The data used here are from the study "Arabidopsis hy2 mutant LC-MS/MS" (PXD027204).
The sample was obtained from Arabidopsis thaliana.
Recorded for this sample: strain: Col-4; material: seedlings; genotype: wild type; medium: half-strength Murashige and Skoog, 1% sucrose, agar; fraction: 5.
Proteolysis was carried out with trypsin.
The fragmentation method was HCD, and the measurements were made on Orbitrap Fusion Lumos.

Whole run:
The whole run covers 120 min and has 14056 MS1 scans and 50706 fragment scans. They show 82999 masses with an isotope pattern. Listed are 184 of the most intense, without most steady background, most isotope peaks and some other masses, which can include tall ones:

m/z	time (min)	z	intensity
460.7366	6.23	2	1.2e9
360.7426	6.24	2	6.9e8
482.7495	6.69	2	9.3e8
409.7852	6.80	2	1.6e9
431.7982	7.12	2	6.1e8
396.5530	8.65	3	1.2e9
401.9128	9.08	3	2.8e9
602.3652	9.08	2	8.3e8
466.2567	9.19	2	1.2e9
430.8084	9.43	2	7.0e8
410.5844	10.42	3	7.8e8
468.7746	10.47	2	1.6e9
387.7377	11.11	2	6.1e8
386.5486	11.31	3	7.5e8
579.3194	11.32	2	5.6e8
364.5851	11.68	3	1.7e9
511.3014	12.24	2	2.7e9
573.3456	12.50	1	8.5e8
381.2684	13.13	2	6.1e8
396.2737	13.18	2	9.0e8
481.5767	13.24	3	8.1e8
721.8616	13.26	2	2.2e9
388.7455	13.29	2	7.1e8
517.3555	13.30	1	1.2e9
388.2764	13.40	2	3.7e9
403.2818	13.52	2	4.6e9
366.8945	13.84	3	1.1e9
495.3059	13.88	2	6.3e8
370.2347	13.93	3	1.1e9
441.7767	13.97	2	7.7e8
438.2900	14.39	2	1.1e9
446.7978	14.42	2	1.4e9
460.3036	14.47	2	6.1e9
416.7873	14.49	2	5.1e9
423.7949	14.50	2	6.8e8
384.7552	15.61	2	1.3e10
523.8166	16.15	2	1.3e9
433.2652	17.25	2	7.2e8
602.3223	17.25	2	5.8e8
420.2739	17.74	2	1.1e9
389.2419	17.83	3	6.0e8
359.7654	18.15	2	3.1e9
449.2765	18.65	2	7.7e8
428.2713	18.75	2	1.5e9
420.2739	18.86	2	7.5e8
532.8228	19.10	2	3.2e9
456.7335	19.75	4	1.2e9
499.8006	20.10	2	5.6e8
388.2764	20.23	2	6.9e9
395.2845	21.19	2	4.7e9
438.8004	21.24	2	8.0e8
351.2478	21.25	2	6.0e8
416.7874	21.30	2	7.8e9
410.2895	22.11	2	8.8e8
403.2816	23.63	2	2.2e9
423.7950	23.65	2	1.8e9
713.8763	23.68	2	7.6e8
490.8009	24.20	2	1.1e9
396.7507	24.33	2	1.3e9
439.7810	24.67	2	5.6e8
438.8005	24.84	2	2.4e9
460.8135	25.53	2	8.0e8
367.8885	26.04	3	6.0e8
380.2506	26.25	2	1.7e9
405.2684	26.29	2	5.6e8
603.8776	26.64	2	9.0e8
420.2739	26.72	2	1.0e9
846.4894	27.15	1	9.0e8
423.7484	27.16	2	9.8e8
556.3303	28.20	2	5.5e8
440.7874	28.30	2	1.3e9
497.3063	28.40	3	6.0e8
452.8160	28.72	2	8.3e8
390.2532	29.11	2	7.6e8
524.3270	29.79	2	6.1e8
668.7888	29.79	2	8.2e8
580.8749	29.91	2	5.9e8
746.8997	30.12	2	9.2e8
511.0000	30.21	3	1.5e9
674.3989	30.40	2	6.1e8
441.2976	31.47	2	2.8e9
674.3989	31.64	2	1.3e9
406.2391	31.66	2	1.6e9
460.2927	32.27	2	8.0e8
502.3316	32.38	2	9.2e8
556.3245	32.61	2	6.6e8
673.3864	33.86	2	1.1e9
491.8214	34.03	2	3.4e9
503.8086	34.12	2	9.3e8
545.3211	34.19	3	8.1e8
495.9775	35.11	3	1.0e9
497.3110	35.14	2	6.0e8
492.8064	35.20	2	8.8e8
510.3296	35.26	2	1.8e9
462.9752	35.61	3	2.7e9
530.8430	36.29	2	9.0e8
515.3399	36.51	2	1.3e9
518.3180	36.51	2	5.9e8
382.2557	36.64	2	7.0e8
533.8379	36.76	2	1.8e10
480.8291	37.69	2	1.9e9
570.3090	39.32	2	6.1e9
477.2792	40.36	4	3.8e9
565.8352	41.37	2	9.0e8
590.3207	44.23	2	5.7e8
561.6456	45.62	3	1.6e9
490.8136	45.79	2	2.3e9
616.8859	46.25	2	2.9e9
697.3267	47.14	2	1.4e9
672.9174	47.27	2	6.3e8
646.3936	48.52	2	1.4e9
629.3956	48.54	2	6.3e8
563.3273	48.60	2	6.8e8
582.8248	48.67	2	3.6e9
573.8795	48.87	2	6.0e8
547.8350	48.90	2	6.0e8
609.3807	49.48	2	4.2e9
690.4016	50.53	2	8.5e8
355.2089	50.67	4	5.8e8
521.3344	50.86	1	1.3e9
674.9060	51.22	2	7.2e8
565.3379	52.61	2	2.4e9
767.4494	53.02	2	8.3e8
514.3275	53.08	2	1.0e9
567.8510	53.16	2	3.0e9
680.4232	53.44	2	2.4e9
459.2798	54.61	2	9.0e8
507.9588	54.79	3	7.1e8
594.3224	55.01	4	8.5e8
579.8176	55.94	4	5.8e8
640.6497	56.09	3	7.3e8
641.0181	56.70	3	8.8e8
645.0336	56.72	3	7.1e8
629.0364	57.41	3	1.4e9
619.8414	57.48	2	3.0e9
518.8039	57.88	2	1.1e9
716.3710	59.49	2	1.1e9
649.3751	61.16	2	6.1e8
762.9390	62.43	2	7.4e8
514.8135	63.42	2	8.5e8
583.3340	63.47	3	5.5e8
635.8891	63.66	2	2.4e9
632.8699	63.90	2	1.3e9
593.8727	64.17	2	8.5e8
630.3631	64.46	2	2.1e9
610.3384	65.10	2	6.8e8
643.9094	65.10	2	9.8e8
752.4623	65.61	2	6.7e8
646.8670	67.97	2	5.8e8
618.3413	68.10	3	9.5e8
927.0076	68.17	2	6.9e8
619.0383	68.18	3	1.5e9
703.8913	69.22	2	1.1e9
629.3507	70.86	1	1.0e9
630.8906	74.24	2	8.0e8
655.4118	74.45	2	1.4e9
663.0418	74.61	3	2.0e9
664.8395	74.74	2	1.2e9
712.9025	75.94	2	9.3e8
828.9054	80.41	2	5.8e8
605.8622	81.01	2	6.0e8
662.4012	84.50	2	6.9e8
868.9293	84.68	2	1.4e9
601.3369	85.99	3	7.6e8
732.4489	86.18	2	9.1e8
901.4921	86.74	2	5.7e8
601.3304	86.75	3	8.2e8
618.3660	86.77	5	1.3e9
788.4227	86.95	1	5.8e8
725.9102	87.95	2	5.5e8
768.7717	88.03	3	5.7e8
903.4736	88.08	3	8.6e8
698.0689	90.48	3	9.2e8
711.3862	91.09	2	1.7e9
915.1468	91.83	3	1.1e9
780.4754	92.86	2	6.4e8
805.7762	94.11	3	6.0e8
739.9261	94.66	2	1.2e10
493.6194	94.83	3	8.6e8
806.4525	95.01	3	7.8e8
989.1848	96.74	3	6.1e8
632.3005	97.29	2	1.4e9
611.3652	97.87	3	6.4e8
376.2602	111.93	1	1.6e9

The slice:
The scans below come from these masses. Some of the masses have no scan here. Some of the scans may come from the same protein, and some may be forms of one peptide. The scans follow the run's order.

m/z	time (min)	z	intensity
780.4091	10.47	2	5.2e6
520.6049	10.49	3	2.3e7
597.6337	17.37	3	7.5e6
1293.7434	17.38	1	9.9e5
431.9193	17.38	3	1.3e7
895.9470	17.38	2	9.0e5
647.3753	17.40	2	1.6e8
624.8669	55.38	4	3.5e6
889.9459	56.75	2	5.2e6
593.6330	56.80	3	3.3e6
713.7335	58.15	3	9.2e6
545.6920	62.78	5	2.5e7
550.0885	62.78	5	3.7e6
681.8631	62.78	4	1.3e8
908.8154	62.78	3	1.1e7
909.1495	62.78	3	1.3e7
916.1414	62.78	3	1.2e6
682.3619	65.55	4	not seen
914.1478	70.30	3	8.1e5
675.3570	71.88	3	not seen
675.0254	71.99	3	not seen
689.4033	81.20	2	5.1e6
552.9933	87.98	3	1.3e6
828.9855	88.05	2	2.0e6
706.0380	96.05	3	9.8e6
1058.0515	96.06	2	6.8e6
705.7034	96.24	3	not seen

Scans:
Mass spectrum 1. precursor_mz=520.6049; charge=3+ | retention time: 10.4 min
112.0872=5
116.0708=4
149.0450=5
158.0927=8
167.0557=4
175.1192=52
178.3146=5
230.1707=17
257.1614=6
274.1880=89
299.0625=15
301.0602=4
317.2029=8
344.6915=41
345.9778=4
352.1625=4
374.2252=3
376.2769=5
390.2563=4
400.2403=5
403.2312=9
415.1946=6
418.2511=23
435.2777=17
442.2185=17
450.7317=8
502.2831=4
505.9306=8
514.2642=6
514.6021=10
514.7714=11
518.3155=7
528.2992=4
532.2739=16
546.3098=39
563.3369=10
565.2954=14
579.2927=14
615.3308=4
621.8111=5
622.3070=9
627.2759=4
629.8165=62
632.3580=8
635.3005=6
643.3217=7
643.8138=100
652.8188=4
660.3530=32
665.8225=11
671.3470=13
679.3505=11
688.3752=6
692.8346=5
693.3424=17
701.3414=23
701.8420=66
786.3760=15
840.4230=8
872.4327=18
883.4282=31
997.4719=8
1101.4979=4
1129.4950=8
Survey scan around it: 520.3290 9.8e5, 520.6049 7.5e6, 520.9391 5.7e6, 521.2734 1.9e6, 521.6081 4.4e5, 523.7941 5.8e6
Sequence: [+229.1629]-STQNPDREEVR [99%]
Source protein: Protein disulfide isomerase pTAC5, chloroplastic (PTAC5, A1A6M1)
Fragment assignments: [(643.8138, "b9²⁺"), (274.1880, "y2"), (175.1192, "y1"), (344.6915, "y5²⁺"), (546.3098, "b3"), (660.3530, "b4"), (883.4282, "y7-NH3"), (418.2511, "b2"), (872.4327, "b6"), (230.1707, "intact tag"), (693.3424, "b10²⁺"), (442.2185, "y7-NH3²⁺"), (532.2739, "y4"), (786.3760, "y6-NH3"), (579.2927, "b8²⁺"), (671.3470, "y5-NH3"), (514.7714, "b7²⁺"), (514.6021, "parent-H2O³⁺"), (403.2312, "y3"), (622.3070, "y10²⁺"), (632.3580, "a4"), (158.0927, "y1-NH3"), (450.7317, "y7²⁺"), (317.2029, "b1"), (997.4719, "y8-NH3"), (518.3155, "a3"), (643.3217, "b4-NH3"), (415.1946, "int(REE)"), (257.1614, "y2-NH3"), (635.3005, "b9-NH3²⁺"), (688.3752, "y5"), (514.2642, "y4-H2O"), (400.2403, "b2-H2O"), (112.0872, "imm(R-NH3)"), (627.2759, "int(PDREE)"), (528.2992, "b3-H2O"), (390.2563, "a2")]

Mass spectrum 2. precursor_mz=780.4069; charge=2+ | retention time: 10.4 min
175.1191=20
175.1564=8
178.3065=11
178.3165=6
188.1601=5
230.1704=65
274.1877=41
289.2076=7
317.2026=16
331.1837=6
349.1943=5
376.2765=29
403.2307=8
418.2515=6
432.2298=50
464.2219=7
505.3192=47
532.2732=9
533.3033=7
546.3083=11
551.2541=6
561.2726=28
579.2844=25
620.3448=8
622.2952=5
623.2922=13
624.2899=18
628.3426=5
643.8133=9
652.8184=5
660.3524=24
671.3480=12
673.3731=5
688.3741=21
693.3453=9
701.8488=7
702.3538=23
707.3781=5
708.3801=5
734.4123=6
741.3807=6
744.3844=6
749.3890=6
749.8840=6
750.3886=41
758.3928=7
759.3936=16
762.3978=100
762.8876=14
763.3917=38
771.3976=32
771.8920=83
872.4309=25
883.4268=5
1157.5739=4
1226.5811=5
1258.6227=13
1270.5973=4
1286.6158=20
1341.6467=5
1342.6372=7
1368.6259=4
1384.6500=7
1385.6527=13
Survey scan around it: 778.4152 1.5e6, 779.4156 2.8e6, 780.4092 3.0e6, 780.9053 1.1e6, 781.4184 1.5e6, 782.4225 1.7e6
Same neutral mass as scan 1, in a different charge state and at about the same time. Recurring here: that scan's b6, b9²⁺, b10²⁺, y1, y2, y3, y4 and y5.
Sequence: [+229.1629]-STQNPDREEVR [99%]
Source protein: Protein disulfide isomerase pTAC5, chloroplastic (PTAC5, A1A6M1)
Fragment assignments: [(771.8920, "parent-NH3²⁺"), (230.1704, "intact tag"), (274.1877, "y2"), (771.3976, "parent-H2O²⁺"), (872.4309, "b6"), (660.3524, "b4"), (688.3741, "y5"), (175.1191, "y1"), (1286.6158, "b9"), (317.2026, "b1"), (1258.6227, "a9"), (671.3480, "y5-NH3"), (546.3083, "b3"), (532.2732, "y4"), (643.8133, "b9²⁺"), (693.3453, "b10²⁺"), (403.2307, "y3"), (289.2076, "a1"), (418.2515, "b2"), (1226.5811, "y10-NH3"), (883.4268, "y7-NH3"), (1157.5739, "b8")]

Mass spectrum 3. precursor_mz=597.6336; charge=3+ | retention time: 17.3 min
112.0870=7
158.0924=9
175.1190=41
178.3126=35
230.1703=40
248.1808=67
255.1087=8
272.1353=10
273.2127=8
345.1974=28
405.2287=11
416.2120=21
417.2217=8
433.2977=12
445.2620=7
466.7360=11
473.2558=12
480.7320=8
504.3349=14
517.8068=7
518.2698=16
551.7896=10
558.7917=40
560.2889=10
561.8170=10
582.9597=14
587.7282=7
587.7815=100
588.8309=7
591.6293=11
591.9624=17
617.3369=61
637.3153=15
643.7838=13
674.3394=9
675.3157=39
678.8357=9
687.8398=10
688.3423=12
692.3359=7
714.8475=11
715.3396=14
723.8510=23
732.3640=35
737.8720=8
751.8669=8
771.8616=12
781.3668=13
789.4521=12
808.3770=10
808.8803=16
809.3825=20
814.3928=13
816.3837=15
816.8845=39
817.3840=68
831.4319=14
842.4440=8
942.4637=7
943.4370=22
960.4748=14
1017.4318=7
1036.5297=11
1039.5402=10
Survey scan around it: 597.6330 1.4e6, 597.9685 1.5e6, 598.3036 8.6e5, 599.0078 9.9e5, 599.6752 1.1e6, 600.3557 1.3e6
Sequence: [+229.1629]-DQSDREVDVTQNR [99%]
Source protein: Protein disulfide isomerase pTAC5, chloroplastic (PTAC5, A1A6M1)
Fragment assignments: [(587.7815, "b8²⁺"), (617.3369, "y5"), (175.1190, "y1"), (558.7917, "y9²⁺"), (230.1703, "intact tag"), (675.3157, "b4"), (732.3640, "y6"), (345.1974, "b1"), (723.8510, "y12²⁺"), (943.4370, "b6-NH3"), (416.2120, "b5²⁺"), (591.9624, "parent-NH3³⁺"), (518.2698, "y4"), (637.3153, "b9²⁺"), (715.3396, "y6-NH3"), (814.3928, "b5-NH3"), (473.2558, "b2"), (688.3423, "b10²⁺+i"), (591.6293, "parent-H2O³⁺"), (714.8475, "y12-H2O²⁺"), (560.2889, "b3"), (272.1353, "y2-NH3"), (687.8398, "b10²⁺"), (158.0924, "y1-NH3"), (678.8357, "b10-H2O²⁺"), (751.8669, "b11²⁺"), (417.2217, "y3"), (480.7320, "b6²⁺"), (112.0870, "imm(R-NH3)"), (445.2620, "a2")]

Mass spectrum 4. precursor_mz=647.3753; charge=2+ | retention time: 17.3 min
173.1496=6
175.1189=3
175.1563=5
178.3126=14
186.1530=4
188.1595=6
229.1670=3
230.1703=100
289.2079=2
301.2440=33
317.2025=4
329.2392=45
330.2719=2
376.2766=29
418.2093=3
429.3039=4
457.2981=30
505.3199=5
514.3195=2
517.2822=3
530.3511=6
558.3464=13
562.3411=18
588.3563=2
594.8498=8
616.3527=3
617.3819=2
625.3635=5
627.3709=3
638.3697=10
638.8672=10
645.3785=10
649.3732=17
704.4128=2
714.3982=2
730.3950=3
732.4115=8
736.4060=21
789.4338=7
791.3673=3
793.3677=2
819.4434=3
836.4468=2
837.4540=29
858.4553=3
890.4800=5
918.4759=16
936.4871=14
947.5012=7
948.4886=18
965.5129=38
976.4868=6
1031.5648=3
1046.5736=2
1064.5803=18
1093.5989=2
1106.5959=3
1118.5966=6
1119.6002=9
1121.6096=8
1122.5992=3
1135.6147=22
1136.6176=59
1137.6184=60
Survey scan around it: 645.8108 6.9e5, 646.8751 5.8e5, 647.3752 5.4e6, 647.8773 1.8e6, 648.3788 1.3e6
Sequence: [+229.1629]-VQTSSGEK[+229.1629] [99%]
Source protein: Malate dehydrogenase 1, cytoplasmic (MDH1, P93819)
Fragment assignments: [(230.1703, "intact tag"), (329.2392, "b1"), (965.5129, "y7"), (301.2440, "a1"), (457.2981, "b2"), (837.4540, "y6"), (376.2766, "y1"), (736.4060, "y5"), (562.3411, "y3"), (948.4886, "y7-NH3"), (649.3732, "y4"), (918.4759, "b7"), (558.3464, "b3"), (645.3785, "b4"), (638.8672, "parent-NH3²⁺"), (638.3697, "parent-H2O²⁺"), (732.4115, "b5"), (947.5012, "y7-H2O"), (789.4338, "b6"), (530.3511, "a3"), (890.4800, "a7"), (505.3199, "y2"), (429.3039, "a2"), (819.4434, "y6-H2O"), (627.3709, "b4-H2O"), (617.3819, "a4"), (704.4128, "a5"), (714.3982, "b5-H2O")]

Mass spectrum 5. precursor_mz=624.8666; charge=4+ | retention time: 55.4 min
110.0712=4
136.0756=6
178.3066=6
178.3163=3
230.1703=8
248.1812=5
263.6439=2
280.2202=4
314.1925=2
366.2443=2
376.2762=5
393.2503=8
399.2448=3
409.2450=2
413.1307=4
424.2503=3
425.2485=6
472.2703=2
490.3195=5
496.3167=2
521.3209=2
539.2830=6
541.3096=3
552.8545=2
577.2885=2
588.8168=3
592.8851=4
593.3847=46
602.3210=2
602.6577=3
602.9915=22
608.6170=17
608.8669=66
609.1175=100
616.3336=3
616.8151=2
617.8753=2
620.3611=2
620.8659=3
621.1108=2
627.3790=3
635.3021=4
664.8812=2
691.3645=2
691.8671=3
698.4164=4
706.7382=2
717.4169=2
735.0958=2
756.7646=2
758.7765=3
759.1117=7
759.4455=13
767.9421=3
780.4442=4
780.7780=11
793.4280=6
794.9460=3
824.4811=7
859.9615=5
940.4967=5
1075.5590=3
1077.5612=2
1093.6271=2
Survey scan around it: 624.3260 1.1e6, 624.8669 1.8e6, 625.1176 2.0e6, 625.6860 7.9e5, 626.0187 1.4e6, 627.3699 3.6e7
Sequence: [+229.1629]-K[+229.1629]M[+15.9949]DLTAEELK[+229.1629]EEK[+229.1629] [99%]
Source protein: Malate dehydrogenase 1, cytoplasmic (MDH1, P93819) (or a close relative)
Fragment assignments: [(608.8669, "y6-NH3²⁺"), (230.1703, "intact tag"), (824.4811, "y10²⁺"), (425.2485, "b3²⁺"), (376.2762, "y1"), (767.9421, "y9²⁺"), (717.4169, "y8²⁺"), (552.8545, "y5²⁺"), (620.3611, "parent-H2O⁴⁺"), (496.3167, "y4²⁺")]

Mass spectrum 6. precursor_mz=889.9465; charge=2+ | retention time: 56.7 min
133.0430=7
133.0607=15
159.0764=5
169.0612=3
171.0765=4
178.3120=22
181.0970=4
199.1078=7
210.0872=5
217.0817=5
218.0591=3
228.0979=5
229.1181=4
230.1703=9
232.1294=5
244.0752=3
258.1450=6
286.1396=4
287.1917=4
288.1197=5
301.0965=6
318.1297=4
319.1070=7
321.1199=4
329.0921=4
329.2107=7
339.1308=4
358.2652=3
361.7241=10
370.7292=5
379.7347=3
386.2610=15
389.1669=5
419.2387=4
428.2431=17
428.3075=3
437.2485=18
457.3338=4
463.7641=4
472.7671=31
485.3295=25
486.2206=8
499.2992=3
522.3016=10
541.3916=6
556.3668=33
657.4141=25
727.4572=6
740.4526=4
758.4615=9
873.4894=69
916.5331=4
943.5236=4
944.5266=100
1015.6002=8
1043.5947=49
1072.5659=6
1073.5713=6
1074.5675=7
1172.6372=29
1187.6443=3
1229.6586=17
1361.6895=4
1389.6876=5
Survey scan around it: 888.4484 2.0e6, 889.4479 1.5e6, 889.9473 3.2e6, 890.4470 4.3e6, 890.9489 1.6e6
Sequence: [+229.1629]-GVVATTDAVEGC[+57.0215]TGVN [99%]
Source protein: Malate dehydrogenase 1, cytoplasmic (MDH1, P93819)
Fragment assignments: [(944.5266, "b8"), (873.4894, "b7"), (1043.5947, "b9"), (556.3668, "b4"), (1172.6372, "b10"), (485.3295, "b3"), (657.4141, "b5"), (1229.6586, "b11"), (386.2610, "b2"), (133.0607, "y1"), (230.1703, "intact tag"), (758.4615, "b6"), (1015.6002, "a9"), (319.1070, "int(GC[+57.0215]T)"), (133.0430, "imm(C(cam))"), (258.1450, "int(TGV)"), (301.0965, "int(GC[+57.0215]T-H2O)"), (288.1197, "int(TDA)"), (217.0817, "int(TD)"), (232.1294, "y2"), (159.0764, "int(TG)"), (1389.6876, "b12"), (389.1669, "int(ATTD)"), (287.1917, "b1"), (916.5331, "a8"), (318.1297, "int(TTD)"), (740.4526, "b6-H2O"), (229.1181, "int(VE)"), (1361.6895, "a12"), (286.1396, "int(DAV)"), (457.3338, "a3"), (218.0591, "int(GC[+57.0215])"), (358.2652, "a2")]

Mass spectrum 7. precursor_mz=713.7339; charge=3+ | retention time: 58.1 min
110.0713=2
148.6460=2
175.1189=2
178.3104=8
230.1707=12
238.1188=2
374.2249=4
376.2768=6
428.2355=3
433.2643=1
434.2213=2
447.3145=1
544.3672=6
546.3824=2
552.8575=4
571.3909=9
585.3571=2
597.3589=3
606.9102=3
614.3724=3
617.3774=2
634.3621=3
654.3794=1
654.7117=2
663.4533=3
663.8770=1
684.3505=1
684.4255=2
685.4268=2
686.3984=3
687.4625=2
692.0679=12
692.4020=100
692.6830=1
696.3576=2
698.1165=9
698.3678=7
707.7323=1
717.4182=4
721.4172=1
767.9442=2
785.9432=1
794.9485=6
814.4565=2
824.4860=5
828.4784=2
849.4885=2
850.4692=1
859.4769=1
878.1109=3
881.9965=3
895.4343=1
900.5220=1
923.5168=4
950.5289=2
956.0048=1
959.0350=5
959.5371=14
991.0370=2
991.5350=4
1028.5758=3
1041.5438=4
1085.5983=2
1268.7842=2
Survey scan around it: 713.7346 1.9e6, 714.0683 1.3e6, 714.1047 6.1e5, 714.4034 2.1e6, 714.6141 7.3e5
Relative to scan 5, this peptide measures about 357.26 Da lighter. Recurring here: that scan's y1, y5²⁺, y8²⁺, y9²⁺ and y10²⁺.
Sequence: [+229.1629]-M[+15.9949]DLTAEELK[+229.1629]EEK[+229.1629] [90%]
Source protein: Malate dehydrogenase 1, cytoplasmic (MDH1, P93819) (or a close relative)
Fragment assignments: [(692.4020, "parent-CH4SO³⁺"), (230.1707, "intact tag"), (376.2768, "y1"), (824.4860, "y10²⁺"), (552.8575, "y5²⁺"), (717.4182, "y8²⁺"), (881.9965, "y11²⁺"), (428.2355, "b2-CH4SO"), (634.3621, "y3"), (767.9442, "y9²⁺"), (617.3774, "y6²⁺"), (707.7323, "parent-H2O³⁺")]

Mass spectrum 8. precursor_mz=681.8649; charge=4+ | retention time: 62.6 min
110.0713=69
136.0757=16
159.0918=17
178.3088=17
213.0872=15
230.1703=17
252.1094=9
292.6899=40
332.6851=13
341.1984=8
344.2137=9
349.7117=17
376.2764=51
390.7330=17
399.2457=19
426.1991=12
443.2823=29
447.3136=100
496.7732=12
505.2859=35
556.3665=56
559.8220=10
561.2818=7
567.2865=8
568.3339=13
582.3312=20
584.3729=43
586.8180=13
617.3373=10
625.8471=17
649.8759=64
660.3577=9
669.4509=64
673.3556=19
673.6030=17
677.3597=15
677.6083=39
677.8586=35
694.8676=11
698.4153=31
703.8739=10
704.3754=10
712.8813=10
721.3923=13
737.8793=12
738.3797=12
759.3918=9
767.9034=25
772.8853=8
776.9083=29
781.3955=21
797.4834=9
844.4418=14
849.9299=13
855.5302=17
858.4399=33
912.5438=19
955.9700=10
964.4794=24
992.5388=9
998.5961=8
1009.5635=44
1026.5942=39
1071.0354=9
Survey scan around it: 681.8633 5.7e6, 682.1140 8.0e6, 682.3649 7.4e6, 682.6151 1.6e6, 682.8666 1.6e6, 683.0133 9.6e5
Sequence: [+229.1629]-NVIIWGNHSSSQYPDVNHAK[+229.1629] [99%]
Source protein: Malate dehydrogenase 1, cytoplasmic (MDH1, P93819)
Fragment assignments: [(447.3136, "y2"), (110.0713, "imm(H)"), (669.4509, "b4"), (556.3665, "b3"), (376.2764, "y1"), (1009.5635, "y7"), (584.3729, "y3"), (292.6899, "y3²⁺"), (1026.5942, "b7"), (677.6083, "parent-NH3⁴⁺"), (505.2859, "y7²⁺"), (677.8586, "parent-NH3⁴⁺+i"), (858.4399, "b13²⁺"), (698.4153, "y4"), (776.9083, "b12²⁺"), (443.2823, "b2"), (767.9034, "b12-H2O²⁺"), (964.4794, "b15²⁺"), (781.3955, "y12²⁺"), (582.3312, "b8²⁺"), (399.2457, "y5²⁺"), (912.5438, "b6"), (625.8471, "b9²⁺"), (230.1703, "intact tag"), (159.0918, "imm(W)"), (349.7117, "y4²⁺"), (855.5302, "b5"), (390.7330, "y5-NH3²⁺"), (136.0757, "imm(Y)"), (677.3597, "parent-H2O⁴⁺"), (213.0872, "int(PD)"), (849.9299, "y13²⁺"), (586.8180, "y8²⁺"), (496.7732, "y7-NH3²⁺"), (738.3797, "y11²⁺+i"), (737.8793, "y11²⁺"), (426.1991, "int(PDVN)"), (617.3373, "b9-NH3²⁺"), (704.3754, "b11-H2O²⁺+i"), (703.8739, "b11-H2O²⁺"), (712.8813, "b11²⁺"), (955.9700, "b15-NH3²⁺"), (252.1094, "int(NH)"), (660.3577, "b10-H2O²⁺"), (797.4834, "y5"), (1071.0354, "b17²⁺"), (992.5388, "y7-NH3"), (344.2137, "b1"), (772.8853, "y12-NH3²⁺"), (341.1984, "y4-NH3²⁺"), (998.5961, "a7")]

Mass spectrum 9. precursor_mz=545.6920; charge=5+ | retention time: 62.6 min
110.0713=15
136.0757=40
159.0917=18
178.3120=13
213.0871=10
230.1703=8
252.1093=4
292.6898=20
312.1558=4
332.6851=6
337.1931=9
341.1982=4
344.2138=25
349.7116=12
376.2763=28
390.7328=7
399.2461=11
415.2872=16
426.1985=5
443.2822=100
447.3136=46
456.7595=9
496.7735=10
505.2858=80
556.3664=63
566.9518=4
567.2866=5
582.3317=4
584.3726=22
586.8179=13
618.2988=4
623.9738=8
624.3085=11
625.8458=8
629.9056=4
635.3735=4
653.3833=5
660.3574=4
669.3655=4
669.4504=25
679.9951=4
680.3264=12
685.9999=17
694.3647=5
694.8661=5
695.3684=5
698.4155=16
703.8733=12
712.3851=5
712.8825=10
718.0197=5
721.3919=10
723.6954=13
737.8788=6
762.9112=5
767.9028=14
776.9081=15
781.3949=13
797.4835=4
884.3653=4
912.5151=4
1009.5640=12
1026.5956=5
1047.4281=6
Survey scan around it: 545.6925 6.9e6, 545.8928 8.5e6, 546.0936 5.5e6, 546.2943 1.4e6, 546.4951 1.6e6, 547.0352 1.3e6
The same neutral mass as scan 8, at another charge and at about the same time. Recurring here: that scan's y4²⁺, y5, y5²⁺, y7, y7²⁺, y8²⁺, y11²⁺ and y12²⁺.
Sequence: [+229.1629]-NVIIWGNHSSSQYPDVNHAK[+229.1629] [99%]
Source protein: Malate dehydrogenase 1, cytoplasmic (MDH1, P93819)
Fragment assignments: [(443.2822, "b2"), (505.2858, "y7²⁺"), (556.3664, "b3"), (447.3136, "y2"), (136.0757, "imm(Y)"), (376.2763, "y1"), (344.2138, "b1"), (669.4504, "b4"), (584.3726, "y3"), (292.6898, "y3²⁺"), (159.0917, "imm(W)"), (685.9999, "y16³⁺"), (698.4155, "y4"), (415.2872, "a2"), (776.9081, "b12²⁺"), (110.0713, "imm(H)"), (767.9028, "b12-H2O²⁺"), (586.8179, "y8²⁺"), (723.6954, "y17³⁺"), (781.3949, "y12²⁺"), (1009.5640, "y7"), (703.8733, "b11-H2O²⁺"), (349.7116, "y4²⁺"), (399.2461, "y5²⁺"), (624.3085, "y15³⁺+i"), (213.0871, "int(PD)"), (712.8825, "b11²⁺"), (496.7735, "y7-NH3²⁺"), (337.1931, "y7³⁺"), (456.7595, "y6²⁺"), (623.9738, "y15³⁺"), (625.8458, "b9²⁺"), (230.1703, "intact tag"), (390.7328, "y5-NH3²⁺"), (737.8788, "y11²⁺"), (695.3684, "y10²⁺+2i"), (1026.5956, "b7"), (567.2866, "y13³⁺+i"), (426.1985, "int(PDVN)"), (694.8661, "y10²⁺+i"), (694.3647, "y10²⁺"), (582.3317, "b8²⁺"), (312.1558, "int(PDV)"), (912.5151, "y6"), (660.3574, "b10-H2O²⁺"), (797.4835, "y5"), (669.3655, "b10²⁺"), (252.1093, "int(NH)"), (566.9518, "y13³⁺"), (341.1982, "y4-NH3²⁺")]

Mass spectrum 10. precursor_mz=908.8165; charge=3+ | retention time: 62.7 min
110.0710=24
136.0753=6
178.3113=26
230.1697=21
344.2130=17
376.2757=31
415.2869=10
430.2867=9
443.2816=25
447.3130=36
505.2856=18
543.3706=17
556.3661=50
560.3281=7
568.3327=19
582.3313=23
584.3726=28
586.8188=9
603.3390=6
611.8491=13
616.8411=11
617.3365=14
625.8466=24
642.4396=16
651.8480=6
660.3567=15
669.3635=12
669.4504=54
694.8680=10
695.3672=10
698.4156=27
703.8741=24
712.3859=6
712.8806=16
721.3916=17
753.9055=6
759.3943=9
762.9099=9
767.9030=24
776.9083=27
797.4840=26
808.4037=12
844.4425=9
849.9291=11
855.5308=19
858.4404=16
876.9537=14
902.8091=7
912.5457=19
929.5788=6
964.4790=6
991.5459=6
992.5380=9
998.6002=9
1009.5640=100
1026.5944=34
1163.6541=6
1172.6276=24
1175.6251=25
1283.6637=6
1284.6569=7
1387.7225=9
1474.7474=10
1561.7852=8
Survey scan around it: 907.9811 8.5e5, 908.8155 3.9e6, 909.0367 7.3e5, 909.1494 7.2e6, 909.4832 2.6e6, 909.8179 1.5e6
The same neutral mass as scan 8, at another charge and at about the same time. Shared peaks include that scan's y2, y3, y4, y5, y7, y7²⁺, y8²⁺ and y13²⁺.
Sequence: [+229.1629]-NVIIWGNHSSSQYPDVNHAK[+229.1629] [99%]
Source protein: Malate dehydrogenase 1, cytoplasmic (MDH1, P93819)
Fragment assignments: [(1009.5640, "y7"), (669.4504, "b4"), (556.3661, "b3"), (447.3130, "y2"), (1026.5944, "b7"), (376.2757, "y1"), (584.3726, "y3"), (776.9083, "b12²⁺"), (698.4156, "y4"), (797.4840, "y5"), (443.2816, "b2"), (625.8466, "b9²⁺"), (1172.6276, "y8"), (110.0710, "imm(H)"), (703.8741, "b11-H2O²⁺"), (767.9030, "b12-H2O²⁺"), (582.3313, "b8²⁺"), (230.1697, "intact tag"), (912.5457, "b6"), (855.5308, "b5"), (505.2856, "y7²⁺"), (344.2130, "b1"), (858.4404, "b13²⁺"), (712.8806, "b11²⁺"), (660.3567, "b10-H2O²⁺"), (617.3365, "b9-NH3²⁺"), (669.3635, "b10²⁺"), (849.9291, "y13²⁺"), (616.8411, "b9-H2O²⁺"), (1474.7474, "y11"), (415.2869, "a2"), (430.2867, "y2-NH3"), (1387.7225, "y10"), (998.6002, "a7"), (992.5380, "y7-NH3"), (586.8188, "y8²⁺"), (1561.7852, "y12"), (1284.6569, "y9-NH3+i"), (902.8091, "parent-H2O³⁺"), (1163.6541, "b8"), (1283.6637, "y9-NH3"), (136.0753, "imm(Y)"), (991.5459, "y7-H2O"), (964.4790, "b15²⁺")]

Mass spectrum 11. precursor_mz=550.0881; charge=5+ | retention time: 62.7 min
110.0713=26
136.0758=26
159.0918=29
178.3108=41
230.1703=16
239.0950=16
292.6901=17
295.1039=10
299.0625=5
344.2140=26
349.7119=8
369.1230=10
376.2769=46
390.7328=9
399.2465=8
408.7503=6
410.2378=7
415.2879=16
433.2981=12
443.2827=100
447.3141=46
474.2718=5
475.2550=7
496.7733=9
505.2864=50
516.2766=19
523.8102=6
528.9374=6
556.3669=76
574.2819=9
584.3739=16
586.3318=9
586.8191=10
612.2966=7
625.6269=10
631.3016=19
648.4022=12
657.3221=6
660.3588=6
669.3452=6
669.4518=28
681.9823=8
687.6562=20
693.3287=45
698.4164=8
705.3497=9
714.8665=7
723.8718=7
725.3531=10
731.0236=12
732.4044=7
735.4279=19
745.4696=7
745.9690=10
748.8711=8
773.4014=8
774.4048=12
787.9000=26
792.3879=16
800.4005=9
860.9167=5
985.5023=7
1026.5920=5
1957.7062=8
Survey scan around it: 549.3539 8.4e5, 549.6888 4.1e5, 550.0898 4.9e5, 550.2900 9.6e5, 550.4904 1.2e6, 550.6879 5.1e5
Sequence: unidentified

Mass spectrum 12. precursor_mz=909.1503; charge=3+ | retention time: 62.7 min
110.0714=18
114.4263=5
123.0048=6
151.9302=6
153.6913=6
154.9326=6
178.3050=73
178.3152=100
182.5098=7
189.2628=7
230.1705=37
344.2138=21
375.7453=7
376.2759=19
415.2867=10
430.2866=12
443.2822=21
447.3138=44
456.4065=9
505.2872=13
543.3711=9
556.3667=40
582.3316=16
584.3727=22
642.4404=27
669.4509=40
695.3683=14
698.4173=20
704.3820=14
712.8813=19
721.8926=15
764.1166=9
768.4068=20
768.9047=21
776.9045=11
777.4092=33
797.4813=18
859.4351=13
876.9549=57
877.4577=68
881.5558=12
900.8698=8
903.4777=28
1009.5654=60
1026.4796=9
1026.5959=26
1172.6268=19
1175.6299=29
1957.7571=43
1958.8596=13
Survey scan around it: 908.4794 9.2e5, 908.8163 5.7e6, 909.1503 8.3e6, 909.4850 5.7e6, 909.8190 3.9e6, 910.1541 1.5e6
Sequence: [+229.1629]-NVIIWGNHSSSQYPDVNHAK[+229.1629] picked at isotope +1 [99%]
Source protein: Malate dehydrogenase 1, cytoplasmic (MDH1, P93819)
Fragment assignments: [(1009.5654, "y7"), (447.3138, "y2"), (669.4509, "b4"), (556.3667, "b3"), (230.1705, "intact tag"), (777.4092, "b12²⁺+i"), (1026.5959, "b7"), (584.3727, "y3"), (344.2138, "b1"), (443.2822, "b2"), (698.4173, "y4"), (712.8813, "b11²⁺"), (376.2759, "y1"), (1172.6268, "y8"), (110.0714, "imm(H)"), (797.4813, "y5"), (582.3316, "b8²⁺"), (505.2872, "y7²⁺"), (430.2866, "y2-NH3"), (776.9045, "b12²⁺"), (415.2867, "a2")]

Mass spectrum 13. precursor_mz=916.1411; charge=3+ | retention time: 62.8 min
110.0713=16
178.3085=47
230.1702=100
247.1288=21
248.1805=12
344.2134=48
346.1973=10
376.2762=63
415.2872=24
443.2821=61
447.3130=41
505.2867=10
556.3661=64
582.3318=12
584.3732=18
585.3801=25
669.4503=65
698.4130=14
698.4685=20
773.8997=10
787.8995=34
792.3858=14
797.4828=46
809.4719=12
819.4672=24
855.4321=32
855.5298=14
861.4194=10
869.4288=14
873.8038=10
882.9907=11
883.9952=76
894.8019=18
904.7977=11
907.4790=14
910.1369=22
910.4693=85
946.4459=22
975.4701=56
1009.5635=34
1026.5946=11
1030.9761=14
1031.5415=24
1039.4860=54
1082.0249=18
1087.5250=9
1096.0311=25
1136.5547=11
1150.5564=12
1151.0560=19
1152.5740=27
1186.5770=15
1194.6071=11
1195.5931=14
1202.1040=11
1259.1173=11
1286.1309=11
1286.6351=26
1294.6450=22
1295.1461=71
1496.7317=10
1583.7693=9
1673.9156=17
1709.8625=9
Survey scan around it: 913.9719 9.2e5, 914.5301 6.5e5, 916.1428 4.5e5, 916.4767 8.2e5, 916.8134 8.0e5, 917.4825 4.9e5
Compared with scan 8, this peptide measures about 21.97 Da heavier. Recurring here: that scan's b5, b7, b8²⁺, y1, y2, y3, y4 and y5. Shifted by that mass, divided by the ion's charge: scan 8's b15²⁺ to 975.4701, b17²⁺ to 1082.0249, y7 to 1031.5415, y12²⁺ to 792.3858.
Sequence: [+229.1629]-NVIIWGNHSSSQYPDVNHAK[+229.1629], carrying a sodium ion in place of a proton (+21.982 Da) at an undetermined site [90%]
Source protein: Malate dehydrogenase 1, cytoplasmic (MDH1, P93819)
Fragment assignments: [(230.1702, "intact tag"), (910.4693, "parent-NH3³⁺"), (669.4503, "b4"), (556.3661, "b3"), (376.2762, "y1"), (443.2821, "b2"), (975.4701, "b15²⁺"), (1039.4860, "y16²⁺"), (344.2134, "b1"), (797.4828, "y5"), (447.3130, "y2"), (1009.5635, "b7-NH3"), (1152.5740, "y18²⁺"), (1096.0311, "y17²⁺"), (415.2872, "a2"), (1031.5415, "y7"), (910.1369, "parent-H2O³⁺"), (946.4459, "y15²⁺"), (1151.0560, "b18²⁺+i"), (1082.0249, "b17²⁺"), (584.3732, "y3"), (110.0713, "imm(H)"), (855.5298, "b5"), (1030.9761, "y16-NH3²⁺"), (698.4130, "y4"), (792.3858, "y12²⁺"), (582.3318, "b8²⁺"), (1150.5564, "b18²⁺"), (1026.5946, "b7"), (1202.1040, "y19²⁺"), (1194.6071, "y8"), (1496.7317, "y11"), (1583.7693, "y12"), (1087.5250, "y17-NH3²⁺")]

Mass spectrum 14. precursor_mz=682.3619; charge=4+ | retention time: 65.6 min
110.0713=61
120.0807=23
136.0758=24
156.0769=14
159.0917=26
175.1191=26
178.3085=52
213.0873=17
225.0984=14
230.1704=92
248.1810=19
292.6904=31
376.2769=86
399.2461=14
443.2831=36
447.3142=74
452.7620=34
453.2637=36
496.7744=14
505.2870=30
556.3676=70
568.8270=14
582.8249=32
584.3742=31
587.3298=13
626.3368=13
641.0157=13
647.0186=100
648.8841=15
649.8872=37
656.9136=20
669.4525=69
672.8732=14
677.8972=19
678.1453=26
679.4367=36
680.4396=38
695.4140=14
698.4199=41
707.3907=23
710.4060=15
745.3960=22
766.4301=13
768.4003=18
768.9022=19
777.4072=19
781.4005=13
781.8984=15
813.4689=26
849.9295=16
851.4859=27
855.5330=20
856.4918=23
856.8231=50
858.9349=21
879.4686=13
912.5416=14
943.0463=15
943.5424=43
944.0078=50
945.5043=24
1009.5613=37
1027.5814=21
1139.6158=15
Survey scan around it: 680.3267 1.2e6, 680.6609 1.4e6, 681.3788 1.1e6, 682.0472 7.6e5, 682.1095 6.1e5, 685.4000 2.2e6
Sequence: [+229.1629]-NVIIWGN[+0.9840]HSSSQYPDVNHAK[+229.1629] picked at isotope +1 [90%]
Source protein: Malate dehydrogenase 1, cytoplasmic (MDH1, P93819)
Fragment assignments: [(230.1704, "intact tag"), (376.2769, "y1"), (447.3142, "y2"), (556.3676, "b3"), (669.4525, "b4"), (110.0713, "imm(H)"), (698.4199, "y4"), (1009.5613, "y7"), (443.2831, "b2"), (582.8249, "b8²⁺"), (292.6904, "y3²⁺"), (584.3742, "y3"), (505.2870, "y7²⁺"), (159.0917, "imm(W)"), (136.0758, "imm(Y)"), (1027.5814, "b7"), (858.9349, "b13²⁺"), (855.5330, "b5"), (768.9022, "b12-H2O²⁺+i"), (777.4072, "b12²⁺"), (768.4003, "b12-H2O²⁺"), (213.0873, "int(PD)"), (849.9295, "y13²⁺"), (781.8984, "y12²⁺+i"), (399.2461, "y5²⁺"), (225.0984, "int(HS)"), (496.7744, "y7-NH3²⁺"), (781.4005, "y12²⁺"), (626.3368, "b9²⁺")]

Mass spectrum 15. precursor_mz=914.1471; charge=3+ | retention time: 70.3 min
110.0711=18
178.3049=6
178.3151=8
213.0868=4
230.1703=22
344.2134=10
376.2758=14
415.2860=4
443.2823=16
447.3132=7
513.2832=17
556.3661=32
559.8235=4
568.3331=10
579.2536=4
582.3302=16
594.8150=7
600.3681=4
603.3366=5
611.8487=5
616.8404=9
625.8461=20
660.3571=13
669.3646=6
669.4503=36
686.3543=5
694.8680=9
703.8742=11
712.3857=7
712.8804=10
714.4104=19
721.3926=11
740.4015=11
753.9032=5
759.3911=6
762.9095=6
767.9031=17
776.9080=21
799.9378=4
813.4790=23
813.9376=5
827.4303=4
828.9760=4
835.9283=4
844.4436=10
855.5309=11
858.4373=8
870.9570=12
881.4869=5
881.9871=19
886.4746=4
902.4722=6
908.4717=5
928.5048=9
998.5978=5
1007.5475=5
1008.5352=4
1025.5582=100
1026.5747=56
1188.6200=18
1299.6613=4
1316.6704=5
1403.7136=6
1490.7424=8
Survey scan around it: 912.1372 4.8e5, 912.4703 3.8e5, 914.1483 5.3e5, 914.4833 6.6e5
Against scan 8, the neutral mass is about 15.99 Da heavier. Recurring here: that scan's b5, b8²⁺, b9²⁺, b11²⁺, b12²⁺, b13²⁺, y1 and y2. Moved by the same mass, divided by the ion's charge: scan 8's y3 to 600.3681, y4 to 714.4104, y5 to 813.4790, y7 to 1025.5582, y7²⁺ to 513.2832.
Sequence: [+229.1629]-NVIIWGNHSSSQYPDVNH[+15.9949]AK[+229.1629] [90%]
Source protein: Malate dehydrogenase 1, cytoplasmic (MDH1, P93819)
Fragment assignments: [(1025.5582, "y7"), (669.4503, "b4"), (556.3661, "b3"), (813.4790, "y5"), (230.1703, "intact tag"), (776.9080, "b12²⁺"), (625.8461, "b9²⁺"), (714.4104, "y4"), (1188.6200, "y8"), (110.0711, "imm(H)"), (767.9031, "b12-H2O²⁺"), (513.2832, "y7²⁺"), (443.2823, "b2"), (582.3302, "b8²⁺"), (376.2758, "y1"), (660.3571, "b10-H2O²⁺"), (703.8742, "b11-H2O²⁺"), (855.5309, "b5"), (712.8804, "b11²⁺"), (344.2134, "b1"), (928.5048, "y6"), (616.8404, "b9-H2O²⁺"), (858.4373, "b13²⁺"), (1490.7424, "y11"), (447.3132, "y2"), (594.8150, "y8²⁺"), (669.3646, "b10²⁺"), (1403.7136, "y10"), (1316.6704, "y9"), (908.4717, "parent-NH3³⁺"), (1007.5475, "y7-H2O"), (579.2536, "int(PDVNH[+15.9949])"), (1299.6613, "y9-NH3"), (600.3681, "y3"), (415.2860, "a2"), (213.0868, "int(PD)"), (1008.5352, "y7-NH3")]

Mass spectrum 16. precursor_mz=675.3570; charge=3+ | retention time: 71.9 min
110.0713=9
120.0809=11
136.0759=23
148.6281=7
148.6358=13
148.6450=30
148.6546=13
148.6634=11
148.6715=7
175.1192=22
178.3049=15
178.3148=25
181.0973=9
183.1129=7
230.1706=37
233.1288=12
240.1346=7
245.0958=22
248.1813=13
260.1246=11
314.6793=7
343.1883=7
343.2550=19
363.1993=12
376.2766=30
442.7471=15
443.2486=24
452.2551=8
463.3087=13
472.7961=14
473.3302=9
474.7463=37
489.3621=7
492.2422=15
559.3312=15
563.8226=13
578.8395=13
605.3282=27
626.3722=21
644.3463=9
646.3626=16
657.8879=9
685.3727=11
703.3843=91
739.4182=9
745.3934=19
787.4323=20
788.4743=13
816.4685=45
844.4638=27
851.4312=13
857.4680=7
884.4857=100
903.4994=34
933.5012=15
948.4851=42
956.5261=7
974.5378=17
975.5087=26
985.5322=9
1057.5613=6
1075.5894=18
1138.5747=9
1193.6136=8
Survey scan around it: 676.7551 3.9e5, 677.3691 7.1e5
Sequence: [+229.1629]-ISESGLSATPM[+15.9949]VLESTR picked at isotope +1 [98%]
Source protein: Protein disulfide isomerase pTAC5, chloroplastic (PTAC5, A1A6M1)
Fragment assignments: [(884.4857, "y8-CH4SO"), (703.3843, "b5"), (816.4685, "b6"), (948.4851, "y8"), (230.1706, "intact tag"), (474.7463, "y8²⁺"), (903.4994, "b7"), (605.3282, "y5"), (443.2486, "y8-CH4SO²⁺+i"), (175.1192, "y1"), (787.4323, "y7-CH4SO"), (343.2550, "b1"), (1075.5894, "b9"), (974.5378, "b8"), (646.3626, "b4"), (442.7471, "y8-CH4SO²⁺"), (559.3312, "b3"), (492.2422, "y4"), (851.4312, "y7"), (788.4743, "a6"), (363.1993, "y3"), (685.3727, "b5-H2O"), (260.1246, "int(SAT)"), (985.5322, "y9-CH4SO"), (956.5261, "b8-H2O")]

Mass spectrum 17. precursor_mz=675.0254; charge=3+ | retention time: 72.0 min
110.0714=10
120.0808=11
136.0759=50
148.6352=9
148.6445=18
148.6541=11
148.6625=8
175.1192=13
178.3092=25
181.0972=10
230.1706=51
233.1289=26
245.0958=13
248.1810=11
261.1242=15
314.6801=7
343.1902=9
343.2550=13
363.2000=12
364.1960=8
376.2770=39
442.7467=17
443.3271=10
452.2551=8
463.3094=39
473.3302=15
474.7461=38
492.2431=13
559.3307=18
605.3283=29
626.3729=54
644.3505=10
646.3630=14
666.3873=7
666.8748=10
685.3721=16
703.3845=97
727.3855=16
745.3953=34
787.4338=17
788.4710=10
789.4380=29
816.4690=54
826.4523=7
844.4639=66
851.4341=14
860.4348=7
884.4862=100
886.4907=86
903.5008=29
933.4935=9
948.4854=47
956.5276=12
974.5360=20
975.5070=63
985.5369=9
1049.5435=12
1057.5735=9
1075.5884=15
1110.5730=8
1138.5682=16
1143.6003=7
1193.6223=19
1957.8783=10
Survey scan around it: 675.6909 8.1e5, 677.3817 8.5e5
Sequence: [+229.1629]-ISESGLSATPM[+15.9949]VLESTR [99%]
Source protein: Protein disulfide isomerase pTAC5, chloroplastic (PTAC5, A1A6M1)
Fragment assignments: [(884.4862, "y8-CH4SO"), (703.3845, "b5"), (816.4690, "b6"), (230.1706, "intact tag"), (948.4854, "y8"), (474.7461, "y8²⁺"), (903.5008, "b7"), (605.3283, "y5"), (974.5360, "b8"), (559.3307, "b3"), (787.4338, "y7-CH4SO"), (442.7467, "y8-CH4SO²⁺"), (685.3721, "b5-H2O"), (1075.5884, "b9"), (851.4341, "y7"), (646.3630, "b4"), (175.1192, "y1"), (343.2550, "b1"), (492.2431, "y4"), (363.2000, "y3"), (956.5276, "b8-H2O"), (788.4710, "a6"), (985.5369, "y9-CH4SO"), (1057.5735, "b9-H2O"), (1143.6003, "y11-CH4SO")]

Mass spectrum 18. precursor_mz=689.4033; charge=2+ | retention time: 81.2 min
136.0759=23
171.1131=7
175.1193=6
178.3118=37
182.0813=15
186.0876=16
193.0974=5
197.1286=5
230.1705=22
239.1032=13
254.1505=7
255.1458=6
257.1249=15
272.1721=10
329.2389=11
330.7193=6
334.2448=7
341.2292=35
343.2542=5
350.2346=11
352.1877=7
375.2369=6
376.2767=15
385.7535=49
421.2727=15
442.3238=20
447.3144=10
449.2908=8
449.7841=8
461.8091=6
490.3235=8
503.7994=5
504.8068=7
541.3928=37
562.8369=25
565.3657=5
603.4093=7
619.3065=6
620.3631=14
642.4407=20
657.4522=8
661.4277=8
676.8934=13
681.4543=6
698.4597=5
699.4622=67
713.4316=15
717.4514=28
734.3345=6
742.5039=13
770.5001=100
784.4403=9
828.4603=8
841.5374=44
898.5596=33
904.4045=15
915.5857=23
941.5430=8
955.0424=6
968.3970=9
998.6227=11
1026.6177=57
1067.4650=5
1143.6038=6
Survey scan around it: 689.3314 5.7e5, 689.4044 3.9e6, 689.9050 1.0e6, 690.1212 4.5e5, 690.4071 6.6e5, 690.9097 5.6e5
Sequence: [+229.1629]-VLVTGAAGQIGY [99%]
Source protein: Malate dehydrogenase 1, cytoplasmic (MDH1, P93819) (or a close relative)
Fragment assignments: [(770.5001, "b6"), (699.4622, "b5"), (1026.6177, "b9"), (841.5374, "b7"), (541.3928, "b3"), (898.5596, "b8"), (136.0759, "imm(Y)"), (230.1705, "intact tag"), (442.3238, "b2"), (642.4407, "b4"), (186.0876, "int(GQ)"), (182.0813, "y1"), (257.1249, "int(AGQ)"), (239.1032, "y2"), (742.5039, "a6"), (998.6227, "a9"), (329.2389, "b1"), (171.1131, "int(IG)"), (352.1877, "y3"), (681.4543, "b5-H2O")]

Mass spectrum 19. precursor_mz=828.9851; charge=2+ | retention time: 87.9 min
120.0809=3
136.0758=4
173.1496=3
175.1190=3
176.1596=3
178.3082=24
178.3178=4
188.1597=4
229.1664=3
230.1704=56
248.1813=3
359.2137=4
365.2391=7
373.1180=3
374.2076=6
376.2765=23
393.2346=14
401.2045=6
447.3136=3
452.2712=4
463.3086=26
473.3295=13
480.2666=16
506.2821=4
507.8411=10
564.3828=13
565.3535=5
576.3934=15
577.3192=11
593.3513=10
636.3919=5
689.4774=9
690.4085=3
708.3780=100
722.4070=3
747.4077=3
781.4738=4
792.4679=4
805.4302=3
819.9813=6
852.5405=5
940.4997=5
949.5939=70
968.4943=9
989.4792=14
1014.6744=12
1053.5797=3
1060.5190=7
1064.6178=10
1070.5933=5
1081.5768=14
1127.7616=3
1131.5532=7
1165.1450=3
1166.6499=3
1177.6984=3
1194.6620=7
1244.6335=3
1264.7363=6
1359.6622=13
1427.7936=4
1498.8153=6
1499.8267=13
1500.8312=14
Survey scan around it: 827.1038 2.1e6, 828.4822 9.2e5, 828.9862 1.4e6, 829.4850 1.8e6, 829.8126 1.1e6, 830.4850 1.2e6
Sequence: [+229.1629]-YSLDPYLISK[+229.1629] [99%]
Source protein: AT3g19120/MVI11_3 (At3g19120, Q9LJL8)
Fragment assignments: [(708.3780, "b4"), (949.5939, "y6"), (230.1704, "intact tag"), (463.3086, "y2"), (376.2765, "y1"), (480.2666, "b2"), (576.3934, "y3"), (393.2346, "b1"), (1081.5768, "b7"), (593.3513, "b3"), (1064.6178, "y7"), (689.4774, "y4"), (968.4943, "b6"), (365.2391, "a1"), (1194.6620, "b8"), (819.9813, "parent-H2O²⁺"), (1264.7363, "y9"), (374.2076, "int(PYL)"), (852.5405, "y5"), (565.3535, "a3"), (940.4997, "a6"), (136.0758, "imm(Y)"), (452.2712, "a2"), (1053.5797, "a7"), (805.4302, "b5"), (1177.6984, "y8")]

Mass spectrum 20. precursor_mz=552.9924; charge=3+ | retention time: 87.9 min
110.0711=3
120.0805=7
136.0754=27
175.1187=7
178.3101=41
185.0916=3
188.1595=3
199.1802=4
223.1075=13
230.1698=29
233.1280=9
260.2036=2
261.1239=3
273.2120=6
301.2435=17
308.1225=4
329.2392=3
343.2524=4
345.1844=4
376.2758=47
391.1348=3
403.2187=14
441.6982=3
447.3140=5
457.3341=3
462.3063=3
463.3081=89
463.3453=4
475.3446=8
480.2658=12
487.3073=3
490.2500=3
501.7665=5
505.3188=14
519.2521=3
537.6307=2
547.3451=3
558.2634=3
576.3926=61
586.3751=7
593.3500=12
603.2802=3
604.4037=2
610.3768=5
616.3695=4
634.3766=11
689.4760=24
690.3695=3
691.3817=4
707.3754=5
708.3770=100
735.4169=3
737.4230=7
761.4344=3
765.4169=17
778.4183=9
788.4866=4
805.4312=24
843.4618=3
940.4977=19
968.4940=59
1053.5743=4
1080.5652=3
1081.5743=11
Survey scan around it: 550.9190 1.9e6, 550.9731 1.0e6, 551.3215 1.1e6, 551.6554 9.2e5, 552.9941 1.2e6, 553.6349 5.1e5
Same neutral mass as scan 19, in a different charge state and at about the same time. Shared peaks include that scan's b4, b5, b6, b7, y1, y2, y3 and y4.
Sequence: [+229.1629]-YSLDPYLISK[+229.1629] [99%]
Source protein: AT3g19120/MVI11_3 (At3g19120, Q9LJL8)
Fragment assignments: [(708.3770, "b4"), (463.3081, "y2"), (576.3926, "y3"), (968.4940, "b6"), (376.2758, "y1"), (230.1698, "intact tag"), (136.0754, "imm(Y)"), (805.4312, "b5"), (689.4760, "y4"), (940.4977, "a6"), (593.3500, "b3"), (480.2658, "b2"), (1081.5743, "b7"), (233.1280, "int(PY-CO)"), (690.3695, "b4-H2O"), (261.1239, "int(PY)")]

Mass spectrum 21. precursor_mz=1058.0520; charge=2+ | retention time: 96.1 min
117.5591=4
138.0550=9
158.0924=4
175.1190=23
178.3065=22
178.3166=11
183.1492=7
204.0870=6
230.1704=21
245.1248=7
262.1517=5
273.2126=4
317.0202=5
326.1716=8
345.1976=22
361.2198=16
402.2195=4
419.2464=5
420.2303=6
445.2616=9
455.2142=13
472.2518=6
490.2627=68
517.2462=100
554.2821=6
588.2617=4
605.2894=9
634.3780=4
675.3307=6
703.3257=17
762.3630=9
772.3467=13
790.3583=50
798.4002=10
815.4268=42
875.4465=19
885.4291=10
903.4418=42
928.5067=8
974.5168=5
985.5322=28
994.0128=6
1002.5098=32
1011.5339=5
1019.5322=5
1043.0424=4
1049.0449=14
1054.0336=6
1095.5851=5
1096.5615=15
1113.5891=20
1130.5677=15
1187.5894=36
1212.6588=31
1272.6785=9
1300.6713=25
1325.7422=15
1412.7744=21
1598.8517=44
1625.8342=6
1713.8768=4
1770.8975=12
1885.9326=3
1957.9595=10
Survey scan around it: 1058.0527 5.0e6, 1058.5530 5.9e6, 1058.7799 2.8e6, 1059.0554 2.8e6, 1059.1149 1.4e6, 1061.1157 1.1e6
Sequence: [+229.1629]-N[+0.9840]GDWSIVQGLPIDEVSR [99%]
Source protein: Malate dehydrogenase 1, cytoplasmic (MDH1, P93819)
Fragment assignments: [(517.2462, "b3"), (490.2627, "y4"), (790.3583, "b5"), (1598.8517, "y14"), (815.4268, "y7"), (903.4418, "b6"), (1187.5894, "b9"), (1002.5098, "b7"), (1212.6588, "y11"), (985.5322, "y9"), (1300.6713, "b10"), (175.1190, "y1"), (345.1976, "b1"), (1412.7744, "y13"), (230.1704, "intact tag"), (1113.5891, "y10"), (875.4465, "a6"), (703.3257, "b4"), (361.2198, "y3"), (1130.5677, "b8"), (1325.7422, "y12"), (1096.5615, "y10-NH3"), (1049.0449, "parent-H2O²⁺"), (455.2142, "int(PIDE)"), (772.3467, "b5-H2O"), (1770.8975, "y16"), (885.4291, "b6-H2O"), (798.4002, "y7-NH3"), (1272.6785, "a10"), (762.3630, "a5"), (605.2894, "y5"), (928.5067, "y8"), (326.1716, "int(PID)"), (245.1248, "y2-NH3"), (1625.8342, "b13"), (554.2821, "int(PIDEV)"), (472.2518, "y4-H2O"), (675.3307, "a4"), (1095.5851, "y10-H2O"), (262.1517, "y2"), (974.5168, "a7"), (402.2195, "b2"), (158.0924, "y1-NH3"), (588.2617, "y5-NH3"), (1713.8768, "y15")]

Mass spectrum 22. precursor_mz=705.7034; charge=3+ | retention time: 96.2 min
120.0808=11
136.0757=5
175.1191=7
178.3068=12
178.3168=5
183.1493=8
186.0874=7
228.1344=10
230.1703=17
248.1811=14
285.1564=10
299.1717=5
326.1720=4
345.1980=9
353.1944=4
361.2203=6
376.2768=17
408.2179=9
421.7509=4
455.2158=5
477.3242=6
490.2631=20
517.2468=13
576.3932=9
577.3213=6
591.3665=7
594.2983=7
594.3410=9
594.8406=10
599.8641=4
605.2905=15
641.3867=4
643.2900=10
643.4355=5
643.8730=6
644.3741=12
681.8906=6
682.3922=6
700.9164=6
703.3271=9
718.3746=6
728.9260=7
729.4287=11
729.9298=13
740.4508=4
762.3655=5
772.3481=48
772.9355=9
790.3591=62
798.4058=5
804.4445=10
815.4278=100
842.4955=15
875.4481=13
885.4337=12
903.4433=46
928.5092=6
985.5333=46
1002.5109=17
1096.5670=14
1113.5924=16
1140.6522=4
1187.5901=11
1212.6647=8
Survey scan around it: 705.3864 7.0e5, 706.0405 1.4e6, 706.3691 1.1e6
The same neutral mass as scan 21, in a different charge state and at about the same time. Recurring here: scan 21's y3, y4, y5, y7, y8, y9, y10 and y11.
Sequence: [+229.1629]-N[+0.9840]GDWSIVQGLPIDEVSR [99%]
Source protein: Malate dehydrogenase 1, cytoplasmic (MDH1, P93819)
Fragment assignments: [(815.4278, "y7"), (790.3591, "b5"), (772.3481, "b5-H2O"), (903.4433, "b6"), (985.5333, "y9"), (490.2631, "y4"), (230.1703, "intact tag"), (1002.5109, "b7"), (1113.5924, "y10"), (605.2905, "y5"), (1096.5670, "y10-NH3"), (875.4481, "a6"), (517.2468, "b3"), (885.4337, "b6-H2O"), (1187.5901, "b9"), (228.1344, "int(VQ)"), (285.1564, "int(VQG)"), (408.2179, "y7²⁺"), (703.3271, "b4"), (345.1980, "b1"), (1212.6647, "y11"), (186.0874, "int(QG)"), (175.1191, "y1"), (718.3746, "y6"), (928.5092, "y8"), (361.2203, "y3"), (798.4058, "y7-NH3"), (299.1717, "int(QGL)"), (762.3655, "a5"), (455.2158, "int(PIDE)"), (326.1720, "int(PID)")]

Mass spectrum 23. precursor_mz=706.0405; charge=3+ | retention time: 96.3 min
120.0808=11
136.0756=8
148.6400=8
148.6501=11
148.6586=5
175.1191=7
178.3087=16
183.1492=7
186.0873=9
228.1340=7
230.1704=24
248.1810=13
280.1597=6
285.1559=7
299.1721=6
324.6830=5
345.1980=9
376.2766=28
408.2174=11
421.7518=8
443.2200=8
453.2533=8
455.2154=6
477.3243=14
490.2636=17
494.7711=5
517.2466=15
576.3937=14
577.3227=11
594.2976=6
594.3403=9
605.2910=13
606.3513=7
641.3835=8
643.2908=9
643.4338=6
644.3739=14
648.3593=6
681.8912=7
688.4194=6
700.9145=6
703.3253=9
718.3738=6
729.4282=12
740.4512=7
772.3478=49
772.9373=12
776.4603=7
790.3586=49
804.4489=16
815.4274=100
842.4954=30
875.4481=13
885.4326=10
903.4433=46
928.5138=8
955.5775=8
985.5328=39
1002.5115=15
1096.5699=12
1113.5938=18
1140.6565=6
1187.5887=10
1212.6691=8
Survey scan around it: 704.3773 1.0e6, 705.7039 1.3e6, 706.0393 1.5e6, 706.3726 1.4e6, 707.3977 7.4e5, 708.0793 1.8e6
Sequence: [+229.1629]-N[+0.9840]GDWSIVQGLPIDEVSR picked at isotope +1 [90%]
Source protein: Malate dehydrogenase 1, cytoplasmic (MDH1, P93819)
Fragment assignments: [(815.4274, "y7"), (790.3586, "b5"), (772.3478, "b5-H2O"), (903.4433, "b6"), (985.5328, "y9"), (230.1704, "intact tag"), (1113.5938, "y10"), (490.2636, "y4"), (1002.5115, "b7"), (517.2466, "b3"), (605.2910, "y5"), (875.4481, "a6"), (1096.5699, "y10-NH3"), (408.2174, "y7²⁺"), (885.4326, "b6-H2O"), (1187.5887, "b9"), (345.1980, "b1"), (186.0873, "int(QG)"), (703.3253, "b4"), (1212.6691, "y11"), (928.5138, "y8"), (228.1340, "int(VQ)"), (175.1191, "y1"), (285.1559, "int(VQG)"), (455.2154, "int(PIDE)"), (718.3738, "y6"), (299.1721, "int(QGL)")]

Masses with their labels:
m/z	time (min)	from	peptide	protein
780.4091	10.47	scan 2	[+229.1629]-STQNPDREEVR	PTAC5
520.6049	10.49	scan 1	[+229.1629]-STQNPDREEVR	PTAC5
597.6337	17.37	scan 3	[+229.1629]-DQSDREVDVTQNR	PTAC5
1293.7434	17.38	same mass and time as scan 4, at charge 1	[+229.1629]-VQTSSGEK[+229.1629]	MDH1
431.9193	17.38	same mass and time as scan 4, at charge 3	[+229.1629]-VQTSSGEK[+229.1629]	MDH1
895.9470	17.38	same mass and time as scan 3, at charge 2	[+229.1629]-DQSDREVDVTQNR	PTAC5
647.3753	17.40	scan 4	[+229.1629]-VQTSSGEK[+229.1629]	MDH1
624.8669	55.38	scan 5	[+229.1629]-K[+229.1629]M[+15.9949]DLTAEELK[+229.1629]EEK[+229.1629]	MDH1 (or a close relative)
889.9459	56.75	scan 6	[+229.1629]-GVVATTDAVEGC[+57.0215]TGVN	MDH1
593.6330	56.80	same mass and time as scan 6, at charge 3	[+229.1629]-GVVATTDAVEGC[+57.0215]TGVN	MDH1
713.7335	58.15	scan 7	[+229.1629]-M[+15.9949]DLTAEELK[+229.1629]EEK[+229.1629]	MDH1 (or a close relative)
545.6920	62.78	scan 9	[+229.1629]-NVIIWGNHSSSQYPDVNHAK[+229.1629]	MDH1
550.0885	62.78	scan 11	unknown	-
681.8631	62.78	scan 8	[+229.1629]-NVIIWGNHSSSQYPDVNHAK[+229.1629]	MDH1
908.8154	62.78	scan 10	[+229.1629]-NVIIWGNHSSSQYPDVNHAK[+229.1629]	MDH1
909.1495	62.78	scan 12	[+229.1629]-NVIIWGNHSSSQYPDVNHAK[+229.1629] picked at isotope +1	MDH1
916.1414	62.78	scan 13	[+229.1629]-NVIIWGNHSSSQYPDVNHAK[+229.1629] with a sodium ion in place of a proton (+21.982 Da); the site is not settled	MDH1
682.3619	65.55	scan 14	[+229.1629]-NVIIWGN[+0.9840]HSSSQYPDVNHAK[+229.1629] picked at isotope +1	MDH1
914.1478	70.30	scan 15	[+229.1629]-NVIIWGNHSSSQYPDVNH[+15.9949]AK[+229.1629]	MDH1
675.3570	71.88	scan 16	[+229.1629]-ISESGLSATPM[+15.9949]VLESTR picked at isotope +1	PTAC5
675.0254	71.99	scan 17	[+229.1629]-ISESGLSATPM[+15.9949]VLESTR	PTAC5
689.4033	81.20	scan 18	[+229.1629]-VLVTGAAGQIGY	MDH1 (or a close relative)
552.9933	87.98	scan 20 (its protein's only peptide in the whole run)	[+229.1629]-YSLDPYLISK[+229.1629]	AT3g19120/MVI11_3 (Q9LJL8) (rests on one peptide)
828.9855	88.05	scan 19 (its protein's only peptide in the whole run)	[+229.1629]-YSLDPYLISK[+229.1629]	AT3g19120/MVI11_3 (Q9LJL8) (rests on one peptide)
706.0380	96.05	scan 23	[+229.1629]-N[+0.9840]GDWSIVQGLPIDEVSR picked at isotope +1	MDH1
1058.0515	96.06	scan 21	[+229.1629]-N[+0.9840]GDWSIVQGLPIDEVSR	MDH1
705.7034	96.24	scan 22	[+229.1629]-N[+0.9840]GDWSIVQGLPIDEVSR	MDH1

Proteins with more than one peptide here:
- Scans 1, 2, 3, 16 and 17: 3 peptides of Protein disulfide isomerase pTAC5, chloroplastic (PTAC5, A1A6M1). These scans cover residues 43-53, 127-143 and 285-297 of its 387 residues.
- Scans 4, 5, 6, 7, 8, 9, 10, 12, 13, 14, 15, 18, 21, 22 and 23: 7 peptides of Malate dehydrogenase 1, cytoplasmic (MDH1, P93819). These scans cover residues 8-19, 68-83, 181-208, 294-310 and 312-324 of its 332 residues. 3 of the peptides could also come from a close relative.